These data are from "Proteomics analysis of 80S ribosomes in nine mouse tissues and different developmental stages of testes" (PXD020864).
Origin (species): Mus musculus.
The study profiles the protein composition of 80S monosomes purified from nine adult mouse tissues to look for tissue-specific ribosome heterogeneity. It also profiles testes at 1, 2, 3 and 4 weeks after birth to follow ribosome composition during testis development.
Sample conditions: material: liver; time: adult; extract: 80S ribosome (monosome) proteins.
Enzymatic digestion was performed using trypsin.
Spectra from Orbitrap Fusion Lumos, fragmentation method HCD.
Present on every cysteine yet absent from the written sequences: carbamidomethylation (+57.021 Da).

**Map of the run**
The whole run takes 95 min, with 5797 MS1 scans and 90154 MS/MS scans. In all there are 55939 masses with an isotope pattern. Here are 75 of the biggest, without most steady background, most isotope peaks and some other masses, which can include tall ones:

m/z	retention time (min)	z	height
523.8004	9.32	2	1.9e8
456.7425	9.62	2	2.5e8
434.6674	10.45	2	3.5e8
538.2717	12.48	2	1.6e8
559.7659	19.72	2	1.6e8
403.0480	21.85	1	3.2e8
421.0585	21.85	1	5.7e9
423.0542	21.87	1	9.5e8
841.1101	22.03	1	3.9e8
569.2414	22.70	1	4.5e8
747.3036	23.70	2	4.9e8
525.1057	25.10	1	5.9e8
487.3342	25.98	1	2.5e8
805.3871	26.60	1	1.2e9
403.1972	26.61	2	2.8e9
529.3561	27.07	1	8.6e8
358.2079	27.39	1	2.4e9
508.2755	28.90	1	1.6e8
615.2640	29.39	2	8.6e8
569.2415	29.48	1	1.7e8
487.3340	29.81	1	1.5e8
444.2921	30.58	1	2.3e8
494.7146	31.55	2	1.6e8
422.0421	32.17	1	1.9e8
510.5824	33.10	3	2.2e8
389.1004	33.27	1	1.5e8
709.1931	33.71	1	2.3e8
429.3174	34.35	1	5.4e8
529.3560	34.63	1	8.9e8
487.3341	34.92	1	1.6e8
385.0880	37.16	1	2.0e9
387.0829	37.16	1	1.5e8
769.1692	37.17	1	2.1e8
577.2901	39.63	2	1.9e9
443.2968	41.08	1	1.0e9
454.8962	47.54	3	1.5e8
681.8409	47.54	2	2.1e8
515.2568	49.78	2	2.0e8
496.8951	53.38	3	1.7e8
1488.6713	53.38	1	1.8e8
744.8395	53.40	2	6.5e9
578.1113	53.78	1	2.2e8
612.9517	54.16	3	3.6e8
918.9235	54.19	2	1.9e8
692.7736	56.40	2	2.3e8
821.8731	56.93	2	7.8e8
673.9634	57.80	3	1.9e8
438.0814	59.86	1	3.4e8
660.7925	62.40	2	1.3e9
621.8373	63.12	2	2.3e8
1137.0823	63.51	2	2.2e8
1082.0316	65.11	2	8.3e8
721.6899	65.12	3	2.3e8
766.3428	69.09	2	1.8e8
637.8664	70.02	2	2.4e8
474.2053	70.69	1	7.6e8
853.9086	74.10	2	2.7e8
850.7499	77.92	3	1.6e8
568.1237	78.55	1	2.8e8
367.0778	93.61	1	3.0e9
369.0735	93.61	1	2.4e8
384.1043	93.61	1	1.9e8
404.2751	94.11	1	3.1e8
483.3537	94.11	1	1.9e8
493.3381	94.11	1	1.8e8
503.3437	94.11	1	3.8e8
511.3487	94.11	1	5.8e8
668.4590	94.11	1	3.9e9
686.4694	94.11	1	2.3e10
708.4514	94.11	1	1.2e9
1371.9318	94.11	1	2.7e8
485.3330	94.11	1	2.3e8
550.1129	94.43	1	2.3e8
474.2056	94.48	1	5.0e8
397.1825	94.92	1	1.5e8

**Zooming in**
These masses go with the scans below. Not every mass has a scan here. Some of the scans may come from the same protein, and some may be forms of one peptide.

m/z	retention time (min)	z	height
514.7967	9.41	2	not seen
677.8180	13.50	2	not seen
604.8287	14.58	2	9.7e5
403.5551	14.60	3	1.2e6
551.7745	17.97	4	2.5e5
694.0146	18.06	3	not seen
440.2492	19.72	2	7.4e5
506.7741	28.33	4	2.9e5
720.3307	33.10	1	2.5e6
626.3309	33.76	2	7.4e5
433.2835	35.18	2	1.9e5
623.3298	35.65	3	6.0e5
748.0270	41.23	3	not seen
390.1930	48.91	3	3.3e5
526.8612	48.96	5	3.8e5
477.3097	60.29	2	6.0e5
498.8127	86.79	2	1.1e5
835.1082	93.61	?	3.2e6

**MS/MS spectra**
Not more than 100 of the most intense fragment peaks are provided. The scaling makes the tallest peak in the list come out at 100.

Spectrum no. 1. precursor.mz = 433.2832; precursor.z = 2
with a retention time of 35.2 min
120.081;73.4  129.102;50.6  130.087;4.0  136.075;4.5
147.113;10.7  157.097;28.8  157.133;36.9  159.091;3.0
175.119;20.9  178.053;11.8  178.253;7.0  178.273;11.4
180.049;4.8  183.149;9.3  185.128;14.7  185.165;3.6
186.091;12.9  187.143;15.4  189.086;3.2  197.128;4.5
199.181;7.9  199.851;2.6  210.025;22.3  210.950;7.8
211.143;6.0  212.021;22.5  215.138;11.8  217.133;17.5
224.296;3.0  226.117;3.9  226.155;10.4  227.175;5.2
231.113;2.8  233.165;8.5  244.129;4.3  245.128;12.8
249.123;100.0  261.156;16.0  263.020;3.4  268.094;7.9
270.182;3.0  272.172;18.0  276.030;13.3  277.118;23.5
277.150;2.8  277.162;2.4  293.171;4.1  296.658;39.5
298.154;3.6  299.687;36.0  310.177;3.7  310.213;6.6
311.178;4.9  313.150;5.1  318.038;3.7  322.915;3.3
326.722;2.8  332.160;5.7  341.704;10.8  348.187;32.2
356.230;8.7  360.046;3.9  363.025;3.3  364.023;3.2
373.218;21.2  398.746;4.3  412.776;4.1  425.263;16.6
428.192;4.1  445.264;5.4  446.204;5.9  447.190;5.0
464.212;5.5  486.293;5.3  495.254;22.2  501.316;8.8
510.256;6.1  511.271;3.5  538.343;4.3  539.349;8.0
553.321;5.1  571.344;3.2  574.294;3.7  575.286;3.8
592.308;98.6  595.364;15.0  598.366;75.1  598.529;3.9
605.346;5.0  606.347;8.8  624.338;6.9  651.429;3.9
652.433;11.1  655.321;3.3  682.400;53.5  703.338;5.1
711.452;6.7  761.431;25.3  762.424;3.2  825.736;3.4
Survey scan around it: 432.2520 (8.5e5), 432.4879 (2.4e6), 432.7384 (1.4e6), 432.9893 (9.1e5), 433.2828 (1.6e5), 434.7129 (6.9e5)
Peaks accounted for: {"y1 +R": 175.119, "y3 +LH": 425.263, "y4 +L": 538.343, "y5 +L": 651.429, "b2 +TL": 215.138, "b2-H2O": 197.128, "b3-H2O": 310.213, "a2": 187.143}
Candidates, best first:
* TLLLLHR - high

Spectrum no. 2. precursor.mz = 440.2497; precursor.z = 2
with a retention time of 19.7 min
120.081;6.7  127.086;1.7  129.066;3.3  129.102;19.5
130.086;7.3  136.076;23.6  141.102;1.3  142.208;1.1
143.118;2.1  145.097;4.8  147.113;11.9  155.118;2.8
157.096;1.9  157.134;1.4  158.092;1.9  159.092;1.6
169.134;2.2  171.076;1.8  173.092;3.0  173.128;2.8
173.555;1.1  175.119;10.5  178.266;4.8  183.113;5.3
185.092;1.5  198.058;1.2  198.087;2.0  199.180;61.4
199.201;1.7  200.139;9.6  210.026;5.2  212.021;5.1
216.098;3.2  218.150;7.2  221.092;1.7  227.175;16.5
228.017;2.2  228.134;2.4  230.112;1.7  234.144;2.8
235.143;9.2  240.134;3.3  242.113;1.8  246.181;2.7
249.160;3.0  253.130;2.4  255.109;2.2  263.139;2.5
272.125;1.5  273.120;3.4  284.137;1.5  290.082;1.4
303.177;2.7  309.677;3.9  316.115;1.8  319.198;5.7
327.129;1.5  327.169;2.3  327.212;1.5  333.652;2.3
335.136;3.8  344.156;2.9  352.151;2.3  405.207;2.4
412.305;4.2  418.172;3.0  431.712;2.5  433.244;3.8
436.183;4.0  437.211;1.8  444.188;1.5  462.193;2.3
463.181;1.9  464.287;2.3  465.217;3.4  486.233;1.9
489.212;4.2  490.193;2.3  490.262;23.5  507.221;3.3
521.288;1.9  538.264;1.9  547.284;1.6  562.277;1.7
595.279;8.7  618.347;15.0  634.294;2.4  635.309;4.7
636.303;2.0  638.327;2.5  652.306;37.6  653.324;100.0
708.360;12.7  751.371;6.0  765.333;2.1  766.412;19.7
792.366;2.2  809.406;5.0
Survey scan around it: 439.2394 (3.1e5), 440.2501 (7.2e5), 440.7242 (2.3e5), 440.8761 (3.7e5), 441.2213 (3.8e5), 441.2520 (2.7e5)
Peaks accounted for: {"y1 +K": 147.113, "y2 +A": 218.150, "y3 +T": 319.198, "y4 +N": 433.244, "y5 +G": 490.262, "y6 +Y": 653.324, "y6²⁺": 327.169, "y7 +L": 766.412, "b2 +LL": 227.175, "y1-H2O": 129.102, "y1-NH3": 130.086, "y2-H2O": 200.139, "y6-H2O": 635.309, "y6-NH3": 636.303, "a2": 199.180, "internal-TA-CO": 145.097, "internal-TA": 173.092, "internal-NT-H2O": 198.087, "internal-NT": 216.098, "internal-YG": 221.092, "internal-GNT-H2O": 255.109, "internal-GNT": 273.120, "internal-YGN": 335.136, "internal-GNTA": 344.156, "internal-YGNT": 436.183, "imm Y": 136.076}
Candidates, best first:
* LLYGNTAK - very high

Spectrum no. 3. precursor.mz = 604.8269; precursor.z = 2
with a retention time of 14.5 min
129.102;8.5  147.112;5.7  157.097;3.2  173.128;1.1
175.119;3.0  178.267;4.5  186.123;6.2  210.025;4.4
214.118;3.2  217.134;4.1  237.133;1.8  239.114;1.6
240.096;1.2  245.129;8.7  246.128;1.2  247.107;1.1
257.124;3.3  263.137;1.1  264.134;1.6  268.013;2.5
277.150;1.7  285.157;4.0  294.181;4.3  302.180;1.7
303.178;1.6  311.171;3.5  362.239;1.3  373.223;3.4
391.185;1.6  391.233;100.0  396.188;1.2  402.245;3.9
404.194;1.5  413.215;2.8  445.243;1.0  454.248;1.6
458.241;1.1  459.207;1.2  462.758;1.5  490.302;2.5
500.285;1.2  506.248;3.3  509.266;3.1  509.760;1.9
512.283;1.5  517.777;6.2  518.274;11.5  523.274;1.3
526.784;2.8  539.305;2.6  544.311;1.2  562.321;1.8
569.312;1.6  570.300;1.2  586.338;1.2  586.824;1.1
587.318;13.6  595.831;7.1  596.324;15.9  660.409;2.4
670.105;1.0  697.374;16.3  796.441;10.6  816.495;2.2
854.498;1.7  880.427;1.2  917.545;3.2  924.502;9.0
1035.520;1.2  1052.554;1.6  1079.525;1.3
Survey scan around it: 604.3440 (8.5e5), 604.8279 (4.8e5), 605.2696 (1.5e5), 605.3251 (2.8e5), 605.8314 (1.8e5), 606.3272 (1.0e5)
Peaks accounted for: {"y1 +R": 175.119, "y4 +GGL": 402.245, "y5 +H": 539.305, "y6 +G": 596.324, "y7 +T": 697.374, "y8 +V": 796.441, "y9 +Q": 924.502, "y9²⁺": 462.758, "y10 +Q": 1052.554, "y10²⁺": 526.784, "b2 +GV": 157.097, "b3 +Q": 285.157, "b4 +Q": 413.215, "b5 +V": 512.283, "b11²⁺": 517.777, "y10-NH3²⁺": 518.274, "b4-NH3": 396.188, "a2": 129.102}
Candidates, best first:
* GVQQVTGHGGLR - very high

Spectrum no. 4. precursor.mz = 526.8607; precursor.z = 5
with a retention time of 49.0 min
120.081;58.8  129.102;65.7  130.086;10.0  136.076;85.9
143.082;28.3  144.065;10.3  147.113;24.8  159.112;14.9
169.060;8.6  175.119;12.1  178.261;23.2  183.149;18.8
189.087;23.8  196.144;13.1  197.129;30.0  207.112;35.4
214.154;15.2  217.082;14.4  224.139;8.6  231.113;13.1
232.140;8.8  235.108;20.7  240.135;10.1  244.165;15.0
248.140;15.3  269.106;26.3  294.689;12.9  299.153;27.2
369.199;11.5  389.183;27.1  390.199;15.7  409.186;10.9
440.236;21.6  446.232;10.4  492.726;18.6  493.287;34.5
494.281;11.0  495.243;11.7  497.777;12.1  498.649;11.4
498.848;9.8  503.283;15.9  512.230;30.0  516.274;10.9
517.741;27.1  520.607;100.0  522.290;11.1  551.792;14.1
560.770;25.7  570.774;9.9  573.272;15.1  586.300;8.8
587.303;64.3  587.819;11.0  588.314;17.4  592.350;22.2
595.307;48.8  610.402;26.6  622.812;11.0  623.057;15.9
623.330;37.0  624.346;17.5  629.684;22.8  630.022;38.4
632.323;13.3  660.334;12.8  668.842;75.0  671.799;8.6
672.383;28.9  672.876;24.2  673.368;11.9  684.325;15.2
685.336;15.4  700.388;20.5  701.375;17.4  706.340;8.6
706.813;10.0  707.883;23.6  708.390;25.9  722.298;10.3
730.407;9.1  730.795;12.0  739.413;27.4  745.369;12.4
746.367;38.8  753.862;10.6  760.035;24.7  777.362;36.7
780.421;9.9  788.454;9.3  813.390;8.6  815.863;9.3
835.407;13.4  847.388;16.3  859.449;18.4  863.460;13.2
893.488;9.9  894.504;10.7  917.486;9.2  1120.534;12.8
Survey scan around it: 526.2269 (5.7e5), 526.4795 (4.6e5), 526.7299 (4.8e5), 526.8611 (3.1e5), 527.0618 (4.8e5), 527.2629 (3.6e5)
Peaks accounted for: {"y1 +R": 175.119, "y3 +HQ": 440.236, "y4 +F": 587.303, "y5 +I": 700.388, "y6 +Y": 863.460, "y8 +PC": 1120.534, "y8²⁺": 560.770, "y11²⁺ +KEE": 753.862, "y17³⁺": 760.035, "b2 +AA": 143.082, "b3 +P": 240.135, "imm F": 120.081, "imm Y": 136.076}
Candidates, best first:
* AAPIHEQTLYKEEPCYIFHQR - very high
Likely interfering peptide: QLFSDKLNEINEK/3 at m/z 526.61, with y1 147.113, y3 390.199, y4 503.283, y5 632.323, y6 746.367, y7 859.449

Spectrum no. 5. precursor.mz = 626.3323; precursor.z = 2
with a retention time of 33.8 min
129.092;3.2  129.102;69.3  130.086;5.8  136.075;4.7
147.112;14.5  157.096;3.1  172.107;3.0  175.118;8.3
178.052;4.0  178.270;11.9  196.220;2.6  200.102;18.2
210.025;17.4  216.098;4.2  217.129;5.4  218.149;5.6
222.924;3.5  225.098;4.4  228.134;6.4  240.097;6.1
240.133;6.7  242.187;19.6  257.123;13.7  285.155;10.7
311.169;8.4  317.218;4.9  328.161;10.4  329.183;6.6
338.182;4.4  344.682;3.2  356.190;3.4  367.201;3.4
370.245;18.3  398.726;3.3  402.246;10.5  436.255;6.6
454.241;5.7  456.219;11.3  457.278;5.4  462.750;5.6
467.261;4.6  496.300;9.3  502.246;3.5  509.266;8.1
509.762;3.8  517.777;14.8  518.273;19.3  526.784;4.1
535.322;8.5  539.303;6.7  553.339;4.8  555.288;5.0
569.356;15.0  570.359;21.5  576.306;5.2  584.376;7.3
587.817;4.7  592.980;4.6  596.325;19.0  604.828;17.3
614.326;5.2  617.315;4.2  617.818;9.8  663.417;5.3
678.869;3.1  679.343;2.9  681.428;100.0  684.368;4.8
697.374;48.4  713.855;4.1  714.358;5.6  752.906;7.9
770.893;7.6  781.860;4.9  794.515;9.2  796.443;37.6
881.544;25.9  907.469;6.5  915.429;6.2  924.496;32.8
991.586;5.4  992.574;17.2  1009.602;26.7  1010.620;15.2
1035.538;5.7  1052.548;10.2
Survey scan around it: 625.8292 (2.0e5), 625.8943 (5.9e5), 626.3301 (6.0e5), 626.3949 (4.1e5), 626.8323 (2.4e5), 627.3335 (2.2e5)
Against scan 3, the neutral mass is about 43.01 Da heavier. The peaks in common include scan 3's y5, y6, y7, y8, y9, y9²⁺, y10 and y10²⁺. Moved by the same mass: scan 3's b2 to 200.102, b3 to 328.161, b4 to 456.219, b5 to 555.288.
Peaks accounted for: {"y1 +R": 175.118, "y4 +GGL": 402.246, "y5 +H": 539.303, "y6 +G": 596.325, "y7 +T": 697.374, "y8 +V": 796.443, "y8²⁺": 398.726, "y9 +Q": 924.496, "y9²⁺": 462.750, "y10 +Q": 1052.548, "y10²⁺": 526.784, "b2 +[Carbamyl]-GV": 200.102, "b3 +Q": 328.161, "b4 +Q": 456.219, "b5 +V": 555.288, "y9-NH3": 907.469, "y9-NH3²⁺": 454.241, "y10-NH3": 1035.538, "y10-H2O²⁺": 517.777, "y10-NH3²⁺": 518.273, "a2": 172.107, "parent-NH3²⁺": 617.818, "internal-GGL": 228.134, "internal-QVT-H2O": 311.169, "internal-QVT": 329.183, "internal-VQQ": 356.190}
Candidates, best first:
* [Carbamyl]-GVQQVTGHGGLR - moderate

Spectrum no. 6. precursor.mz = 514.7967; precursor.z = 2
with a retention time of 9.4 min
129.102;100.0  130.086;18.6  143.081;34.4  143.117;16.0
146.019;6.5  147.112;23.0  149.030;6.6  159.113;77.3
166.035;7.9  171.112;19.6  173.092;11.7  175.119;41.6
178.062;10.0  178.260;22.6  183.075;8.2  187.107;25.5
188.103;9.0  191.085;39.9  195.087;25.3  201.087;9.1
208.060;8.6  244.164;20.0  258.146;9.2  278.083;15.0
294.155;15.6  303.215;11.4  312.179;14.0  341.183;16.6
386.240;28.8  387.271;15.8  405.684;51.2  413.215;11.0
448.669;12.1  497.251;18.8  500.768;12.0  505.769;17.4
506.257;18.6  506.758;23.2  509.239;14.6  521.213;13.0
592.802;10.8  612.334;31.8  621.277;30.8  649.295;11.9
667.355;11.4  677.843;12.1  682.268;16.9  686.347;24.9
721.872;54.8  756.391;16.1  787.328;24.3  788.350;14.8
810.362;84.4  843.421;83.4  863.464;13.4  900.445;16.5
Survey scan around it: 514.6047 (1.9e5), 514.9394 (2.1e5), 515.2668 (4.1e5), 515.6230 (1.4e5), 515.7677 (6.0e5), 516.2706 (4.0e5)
Peaks accounted for: no ion series assigned
Candidates, best first: not identified

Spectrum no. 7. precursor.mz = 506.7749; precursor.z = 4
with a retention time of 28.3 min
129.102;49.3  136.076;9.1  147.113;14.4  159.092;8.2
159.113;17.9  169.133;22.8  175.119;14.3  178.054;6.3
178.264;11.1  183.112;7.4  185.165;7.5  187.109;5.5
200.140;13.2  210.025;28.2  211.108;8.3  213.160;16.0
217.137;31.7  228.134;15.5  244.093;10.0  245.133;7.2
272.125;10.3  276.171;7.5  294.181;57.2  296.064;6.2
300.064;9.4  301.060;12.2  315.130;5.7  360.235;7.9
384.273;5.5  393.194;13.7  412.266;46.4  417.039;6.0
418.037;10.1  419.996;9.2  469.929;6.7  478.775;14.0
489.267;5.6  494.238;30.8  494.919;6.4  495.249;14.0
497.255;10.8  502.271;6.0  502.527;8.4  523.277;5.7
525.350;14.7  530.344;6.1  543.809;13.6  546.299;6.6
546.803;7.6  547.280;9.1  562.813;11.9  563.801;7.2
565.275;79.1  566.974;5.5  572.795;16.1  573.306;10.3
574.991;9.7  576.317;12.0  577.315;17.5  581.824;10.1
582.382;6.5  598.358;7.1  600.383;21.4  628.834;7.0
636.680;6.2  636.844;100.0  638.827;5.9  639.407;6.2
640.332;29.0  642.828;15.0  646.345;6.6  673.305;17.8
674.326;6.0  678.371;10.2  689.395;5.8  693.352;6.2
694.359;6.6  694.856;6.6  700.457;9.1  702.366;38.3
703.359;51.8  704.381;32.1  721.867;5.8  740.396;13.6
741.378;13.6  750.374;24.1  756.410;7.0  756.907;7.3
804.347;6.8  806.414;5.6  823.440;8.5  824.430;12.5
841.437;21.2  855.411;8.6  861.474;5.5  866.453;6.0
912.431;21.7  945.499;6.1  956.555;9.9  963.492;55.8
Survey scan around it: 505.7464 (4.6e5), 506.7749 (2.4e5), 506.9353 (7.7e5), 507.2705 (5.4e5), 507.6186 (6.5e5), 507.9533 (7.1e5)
Peaks accounted for: {"y1 +R": 175.119, "y3 +GK": 360.235, "y5 +GL": 530.344, "y11²⁺": 562.813, "y12²⁺ +C": 642.828, "y13²⁺ +T": 693.352, "y14²⁺ +G": 721.867, "y15²⁺ +G": 750.374, "b4": 412.266, "b5 +L": 525.350, "a4": 384.273, "parent-H2O⁴⁺": 502.271, "parent-H2O⁴⁺ 13C": 502.527}
Candidates, best first:
* RALALGGTCTGEHGIGLGKR - high
Likely interfering peptide: LNEAKPSTIATSMR/3 at m/z 506.94, with b2 228.134, y3 393.194, y4 494.238, y5 565.275, b7 740.396, b8 841.437, y9 963.492

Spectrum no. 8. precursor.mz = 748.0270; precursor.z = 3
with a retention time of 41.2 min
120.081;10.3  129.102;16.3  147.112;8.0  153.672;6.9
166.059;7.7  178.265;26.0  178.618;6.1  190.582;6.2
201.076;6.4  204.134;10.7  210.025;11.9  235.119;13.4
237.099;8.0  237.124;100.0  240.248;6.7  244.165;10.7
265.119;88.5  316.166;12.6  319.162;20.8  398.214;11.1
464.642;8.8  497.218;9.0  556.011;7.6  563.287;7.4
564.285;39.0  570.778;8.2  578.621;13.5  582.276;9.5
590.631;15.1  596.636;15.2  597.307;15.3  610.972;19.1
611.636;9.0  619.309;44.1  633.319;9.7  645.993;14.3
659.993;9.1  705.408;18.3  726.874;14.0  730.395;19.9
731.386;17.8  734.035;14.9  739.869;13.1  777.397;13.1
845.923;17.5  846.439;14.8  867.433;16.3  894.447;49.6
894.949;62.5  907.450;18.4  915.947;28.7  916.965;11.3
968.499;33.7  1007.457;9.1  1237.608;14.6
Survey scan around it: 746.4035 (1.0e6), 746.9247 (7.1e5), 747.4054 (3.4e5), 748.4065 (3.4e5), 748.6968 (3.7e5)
Peaks accounted for: no ion series assigned
Candidates, best first: unidentified

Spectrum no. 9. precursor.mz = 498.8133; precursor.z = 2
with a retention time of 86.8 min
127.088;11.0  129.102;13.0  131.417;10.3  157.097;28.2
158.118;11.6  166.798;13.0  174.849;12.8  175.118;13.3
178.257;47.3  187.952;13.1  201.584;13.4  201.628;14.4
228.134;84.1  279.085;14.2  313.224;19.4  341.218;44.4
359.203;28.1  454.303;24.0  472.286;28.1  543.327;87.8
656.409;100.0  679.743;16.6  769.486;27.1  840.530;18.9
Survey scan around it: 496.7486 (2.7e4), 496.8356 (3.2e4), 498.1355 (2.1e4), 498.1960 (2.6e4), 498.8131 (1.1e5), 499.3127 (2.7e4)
Peaks accounted for: {"y1 +R": 175.118, "y3 +PS": 359.203, "y4 +L": 472.286, "y5 +A": 543.327, "y6 +L": 656.409, "y7 +I": 769.486, "y8 +A": 840.530, "b1 +[Carbamyl]-L": 157.097, "b2 +A": 228.134, "b3 +I": 341.218, "b4 +L": 454.303, "a1": 129.102, "a3": 313.224}
Candidates, best first:
* [Carbamyl]-LAILALPSR - high

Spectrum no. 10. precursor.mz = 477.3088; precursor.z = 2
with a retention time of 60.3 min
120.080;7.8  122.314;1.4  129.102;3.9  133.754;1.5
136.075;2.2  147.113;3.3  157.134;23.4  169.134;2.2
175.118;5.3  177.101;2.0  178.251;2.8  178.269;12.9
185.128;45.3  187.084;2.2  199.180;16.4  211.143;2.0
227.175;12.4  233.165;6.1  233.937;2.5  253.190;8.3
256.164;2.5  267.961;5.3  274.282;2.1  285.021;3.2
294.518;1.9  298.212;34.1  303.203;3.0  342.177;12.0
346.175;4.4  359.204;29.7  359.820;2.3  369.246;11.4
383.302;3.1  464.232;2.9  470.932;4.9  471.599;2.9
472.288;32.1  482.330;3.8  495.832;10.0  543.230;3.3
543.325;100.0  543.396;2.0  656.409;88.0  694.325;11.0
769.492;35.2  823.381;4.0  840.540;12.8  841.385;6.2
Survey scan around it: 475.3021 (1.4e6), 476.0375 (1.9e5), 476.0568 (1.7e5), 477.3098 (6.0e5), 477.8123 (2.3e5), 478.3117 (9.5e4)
Against scan 9, this peptide measures about 43.01 Da lighter. The peaks in common include scan 9's y1, y3, y4, y5, y6 and y7. Shifted by that mass: scan 9's b2 to 185.128, b3 to 298.212.
Peaks accounted for: {"y1 +R": 175.118, "y3 +PS": 359.204, "y4 +L": 472.288, "y5 +A": 543.325, "y6 +L": 656.409, "y7 +I": 769.492, "b2 +LA": 185.128, "b3 +I": 298.212, "b5 +LA": 482.330, "y3-NH3": 342.177, "a2": 157.134, "internal-IL-CO": 199.180, "internal-LP": 211.143, "internal-IL": 227.175}
Candidates, best first:
* LAILALPSR - very high

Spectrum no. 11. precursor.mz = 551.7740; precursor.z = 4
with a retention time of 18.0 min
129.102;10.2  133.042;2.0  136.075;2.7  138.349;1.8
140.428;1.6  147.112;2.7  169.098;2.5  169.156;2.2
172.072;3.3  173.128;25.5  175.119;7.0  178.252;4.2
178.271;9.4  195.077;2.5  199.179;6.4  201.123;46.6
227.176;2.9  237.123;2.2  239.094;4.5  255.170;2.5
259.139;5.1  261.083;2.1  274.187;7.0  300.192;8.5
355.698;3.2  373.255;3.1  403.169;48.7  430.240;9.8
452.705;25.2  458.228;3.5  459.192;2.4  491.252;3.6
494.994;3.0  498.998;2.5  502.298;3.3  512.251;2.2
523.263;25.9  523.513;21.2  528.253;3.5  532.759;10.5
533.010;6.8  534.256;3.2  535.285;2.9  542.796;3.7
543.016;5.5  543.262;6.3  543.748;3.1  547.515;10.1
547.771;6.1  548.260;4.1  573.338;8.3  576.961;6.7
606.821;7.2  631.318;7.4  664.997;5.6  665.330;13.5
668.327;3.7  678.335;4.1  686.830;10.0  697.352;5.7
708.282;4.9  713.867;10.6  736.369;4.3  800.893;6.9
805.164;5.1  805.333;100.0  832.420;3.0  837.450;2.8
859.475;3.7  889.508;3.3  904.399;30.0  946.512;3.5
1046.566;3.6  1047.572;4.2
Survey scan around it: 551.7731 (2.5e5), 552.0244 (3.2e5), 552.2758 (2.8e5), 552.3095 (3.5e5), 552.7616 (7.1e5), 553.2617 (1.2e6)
Peaks accounted for: {"y1 +R": 175.119, "y2 +V": 274.187, "y3 +V": 373.255, "y4 +E": 502.298, "y5 +A": 573.338, "y6²⁺ +H": 355.698, "y11²⁺": 606.821, "y12²⁺ +C": 686.830, "y12³⁺": 458.228, "y13²⁺ +V": 736.369, "y13³⁺": 491.252, "y14²⁺ +E": 800.893, "y14³⁺": 534.256, "y15³⁺ +K": 576.961, "y16³⁺ +Y": 631.318, "y17³⁺ +T": 664.997, "y17⁴⁺": 498.998, "y18³⁺ +P": 697.352, "y18⁴⁺": 523.263, "b7": 832.420, "b2-NH3": 195.077, "b4-NH3": 459.192, "parent-NH3⁴⁺": 547.515, "imm C(cam)": 133.042, "imm Y": 136.075, "y18⁴⁺ 13C": 523.513, "parent-NH3⁴⁺ 13C": 547.771}
Candidates, best first:
* NPTYKEVCSEKTGHAEVVR - very high

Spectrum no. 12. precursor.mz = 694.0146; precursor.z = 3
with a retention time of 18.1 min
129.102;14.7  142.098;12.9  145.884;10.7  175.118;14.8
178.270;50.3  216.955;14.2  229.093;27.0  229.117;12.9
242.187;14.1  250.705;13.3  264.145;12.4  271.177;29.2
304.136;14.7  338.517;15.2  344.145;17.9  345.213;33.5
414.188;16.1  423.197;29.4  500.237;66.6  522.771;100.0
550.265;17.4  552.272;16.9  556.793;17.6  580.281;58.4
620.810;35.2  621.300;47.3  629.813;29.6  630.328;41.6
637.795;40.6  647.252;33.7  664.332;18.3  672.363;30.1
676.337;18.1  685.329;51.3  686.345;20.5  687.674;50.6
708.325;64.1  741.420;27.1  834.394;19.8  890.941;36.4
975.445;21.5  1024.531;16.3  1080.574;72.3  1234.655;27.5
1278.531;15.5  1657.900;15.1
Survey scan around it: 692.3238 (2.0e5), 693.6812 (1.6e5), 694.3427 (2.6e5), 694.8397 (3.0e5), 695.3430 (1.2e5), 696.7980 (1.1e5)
Peaks accounted for: {"y1 +R": 175.118, "y6": 550.265, "y7 +A": 621.300, "y8 +S": 708.325, "y9²⁺ +H": 423.197, "y11²⁺ +PG": 500.237, "y17²⁺": 834.394, "y18²⁺ +L": 890.941, "b11": 1080.574, "b13 +PG": 1234.655, "y9-H2O²⁺": 414.188, "parent-H2O³⁺": 687.674}
Candidates, best first:
* GAGLLQRPGTEPGHSAGSSGSR picked at isotope +1 - high

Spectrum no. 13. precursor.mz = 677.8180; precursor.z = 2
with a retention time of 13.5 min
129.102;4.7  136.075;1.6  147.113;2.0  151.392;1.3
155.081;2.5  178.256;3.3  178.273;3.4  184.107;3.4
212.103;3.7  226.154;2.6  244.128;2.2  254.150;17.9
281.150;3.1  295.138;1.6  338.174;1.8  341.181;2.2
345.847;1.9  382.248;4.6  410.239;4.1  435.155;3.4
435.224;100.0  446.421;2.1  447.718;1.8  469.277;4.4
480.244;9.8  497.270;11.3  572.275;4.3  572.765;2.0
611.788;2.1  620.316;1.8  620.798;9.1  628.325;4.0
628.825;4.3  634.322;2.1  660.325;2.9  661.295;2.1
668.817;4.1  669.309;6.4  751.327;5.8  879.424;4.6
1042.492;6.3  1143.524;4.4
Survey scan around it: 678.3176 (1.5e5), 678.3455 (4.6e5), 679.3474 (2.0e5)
Peaks accounted for: {"y1 +K": 147.113, "y6": 751.327, "y7 +K": 879.424, "y8 +Y": 1042.492, "y9 +T": 1143.524, "y9²⁺": 572.275, "y10²⁺ +P": 620.798, "b2 +NP": 212.103, "y1-H2O": 129.102, "y10-H2O²⁺": 611.788, "b3-H2O": 295.138, "a2": 184.107, "parent-H2O²⁺": 668.817, "parent-NH3²⁺": 669.309, "imm Y": 136.075}
Candidates, best first:
* NPTYKEVCSEK - very high

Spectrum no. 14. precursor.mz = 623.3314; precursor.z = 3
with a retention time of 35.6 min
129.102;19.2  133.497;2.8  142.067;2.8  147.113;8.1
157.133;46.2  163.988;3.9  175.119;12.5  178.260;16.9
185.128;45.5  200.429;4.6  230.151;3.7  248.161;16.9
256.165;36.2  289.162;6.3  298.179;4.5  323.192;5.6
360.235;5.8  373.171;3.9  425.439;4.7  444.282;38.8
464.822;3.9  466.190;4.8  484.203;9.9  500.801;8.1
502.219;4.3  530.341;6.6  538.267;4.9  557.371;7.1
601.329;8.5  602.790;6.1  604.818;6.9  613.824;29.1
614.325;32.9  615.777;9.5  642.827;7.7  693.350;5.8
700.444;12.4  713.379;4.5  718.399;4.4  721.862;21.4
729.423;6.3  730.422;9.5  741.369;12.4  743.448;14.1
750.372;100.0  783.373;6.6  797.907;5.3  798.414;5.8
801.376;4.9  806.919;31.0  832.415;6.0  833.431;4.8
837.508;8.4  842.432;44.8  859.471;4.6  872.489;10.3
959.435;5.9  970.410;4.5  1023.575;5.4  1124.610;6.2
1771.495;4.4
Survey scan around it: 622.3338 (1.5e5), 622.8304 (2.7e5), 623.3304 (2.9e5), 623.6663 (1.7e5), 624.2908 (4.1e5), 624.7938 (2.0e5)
Relative to scan 7, this peptide measures about 156.10 Da lighter. Shared peaks include scan 7's y1, y3, y5, y12²⁺, y13²⁺, y14²⁺ and y15²⁺. Moved by the same mass: that scan's b4 to 256.165 (b3 here).
Peaks accounted for: {"y1 +R": 175.119, "y3 +GK": 360.235, "y5 +GL": 530.341, "y7 +GI": 700.444, "y8 +H": 837.508, "y10 +GE": 1023.575, "y11 +T": 1124.610, "y12²⁺ +C": 642.827, "y13²⁺ +T": 693.350, "y14²⁺ +G": 721.862, "y15²⁺ +G": 750.372, "y16²⁺ +L": 806.919, "y17²⁺ +A": 842.432, "b2 +AL": 185.128, "b3 +A": 256.165, "y15-H2O²⁺": 741.369, "y16-H2O²⁺": 797.907, "y17-H2O²⁺": 833.431, "a2": 157.133, "y16-H2O²⁺ 13C": 798.414}
Candidates, best first:
* ALALGGTCTGEHGIGLGKR - very high

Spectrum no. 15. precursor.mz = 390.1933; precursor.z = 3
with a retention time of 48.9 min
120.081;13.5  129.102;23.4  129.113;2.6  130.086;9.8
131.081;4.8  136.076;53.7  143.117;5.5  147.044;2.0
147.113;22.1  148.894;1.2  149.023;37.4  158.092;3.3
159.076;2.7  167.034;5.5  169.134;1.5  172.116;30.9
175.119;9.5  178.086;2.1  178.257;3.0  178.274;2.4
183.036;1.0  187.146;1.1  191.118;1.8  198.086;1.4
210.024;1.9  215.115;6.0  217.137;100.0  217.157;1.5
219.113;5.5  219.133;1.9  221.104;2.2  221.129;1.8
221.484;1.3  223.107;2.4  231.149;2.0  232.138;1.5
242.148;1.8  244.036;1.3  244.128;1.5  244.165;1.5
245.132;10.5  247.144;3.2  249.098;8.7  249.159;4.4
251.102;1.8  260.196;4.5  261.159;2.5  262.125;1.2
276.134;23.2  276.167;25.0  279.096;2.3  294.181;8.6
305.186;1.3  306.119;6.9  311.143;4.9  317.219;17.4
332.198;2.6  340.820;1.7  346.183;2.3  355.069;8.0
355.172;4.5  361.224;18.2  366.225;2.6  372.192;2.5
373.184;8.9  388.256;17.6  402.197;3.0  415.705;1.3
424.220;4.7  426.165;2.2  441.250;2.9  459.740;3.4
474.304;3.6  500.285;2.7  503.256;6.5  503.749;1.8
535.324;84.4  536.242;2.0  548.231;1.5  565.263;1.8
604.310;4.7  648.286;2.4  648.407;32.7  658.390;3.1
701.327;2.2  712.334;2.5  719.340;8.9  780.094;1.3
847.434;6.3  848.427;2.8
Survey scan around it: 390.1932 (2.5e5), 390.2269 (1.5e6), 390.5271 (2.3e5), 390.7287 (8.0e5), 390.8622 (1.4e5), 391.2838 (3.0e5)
Peaks accounted for: {"y1 +K": 147.113, "y2 +F": 294.181, "y3 +F": 441.250, "y3²⁺": 221.129, "y4 +Y": 604.310, "y5 +D": 719.340, "y6 +K": 847.434, "y6²⁺": 424.220, "y7²⁺ +A": 459.740, "y8²⁺ +S": 503.256, "b2 +YS": 251.102, "b5 +AKD": 565.263, "y1-H2O": 129.102, "y1-NH3": 130.086, "y5-H2O": 701.327, "y6-NH3²⁺": 415.705, "b5-NH3": 548.231, "a2": 223.107, "internal-SAKD": 402.197, "internal-DYF": 426.165, "imm F": 120.081, "imm Y": 136.076}
Candidates, best first:
* YSAKDYFFK - very high
Likely interfering peptide: MIFAGIK/2 at m/z 390.23, with b2 245.132, y2 260.196, y3 317.219, y4 388.256, y5 535.324, y6 648.407

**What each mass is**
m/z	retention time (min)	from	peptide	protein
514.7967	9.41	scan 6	unknown	-
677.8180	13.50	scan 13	NPTYKEVCSEK	Msra
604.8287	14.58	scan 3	GVQQVTGHGGLR	Ndufa12
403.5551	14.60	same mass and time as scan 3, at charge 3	GVQQVTGHGGLR	Ndufa12
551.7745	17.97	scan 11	NPTYKEVCSEKTGHAEVVR	Msra
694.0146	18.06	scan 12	GAGLLQRPGTEPGHSAGSSGSR picked at isotope +1	Gltpd2
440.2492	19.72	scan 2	LLYGNTAK	Mrpl37
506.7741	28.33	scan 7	RALALGGTCTGEHGIGLGKR	Ldhd
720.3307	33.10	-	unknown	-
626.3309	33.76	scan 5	[Carbamyl]-GVQQVTGHGGLR (uncertain)	Ndufa12, if the peptide is right
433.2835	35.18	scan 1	TLLLLHR	Gltpd2
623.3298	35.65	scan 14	ALALGGTCTGEHGIGLGKR	Ldhd
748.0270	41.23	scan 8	unknown	-
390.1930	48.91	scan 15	YSAKDYFFK	Napa (or a close relative)
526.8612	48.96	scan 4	AAPIHEQTLYKEEPCYIFHQR	Mrpl37
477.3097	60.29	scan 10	LAILALPSR	Gltpd2
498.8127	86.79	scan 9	[Carbamyl]-LAILALPSR	Gltpd2
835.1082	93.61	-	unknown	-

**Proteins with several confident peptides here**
- Scans 1, 9, 10 and 12: 3 peptides of Glycolipid transfer protein domain-containing protein 2 (Gltpd2, Q8K0R6). These scans cover residues 190-218 and 266-274 of its 321 residues.
- Scans 2 and 4: 2 peptides of Large ribosomal subunit protein mL37 (Mrpl37, Q921S7). These scans cover residues 90-110 and 327-334 of its 423 residues.
- Scans 7 and 14: 2 peptides of Probable D-lactate dehydrogenase, mitochondrial (Ldhd, Q7TNG8). These scans cover residues 431-450 of its 484 residues.
- Scans 11 and 13: 2 peptides of Mitochondrial peptide methionine sulfoxide reductase (Msra, Q9D6Y7). These scans cover residues 100-118 of its 233 residues.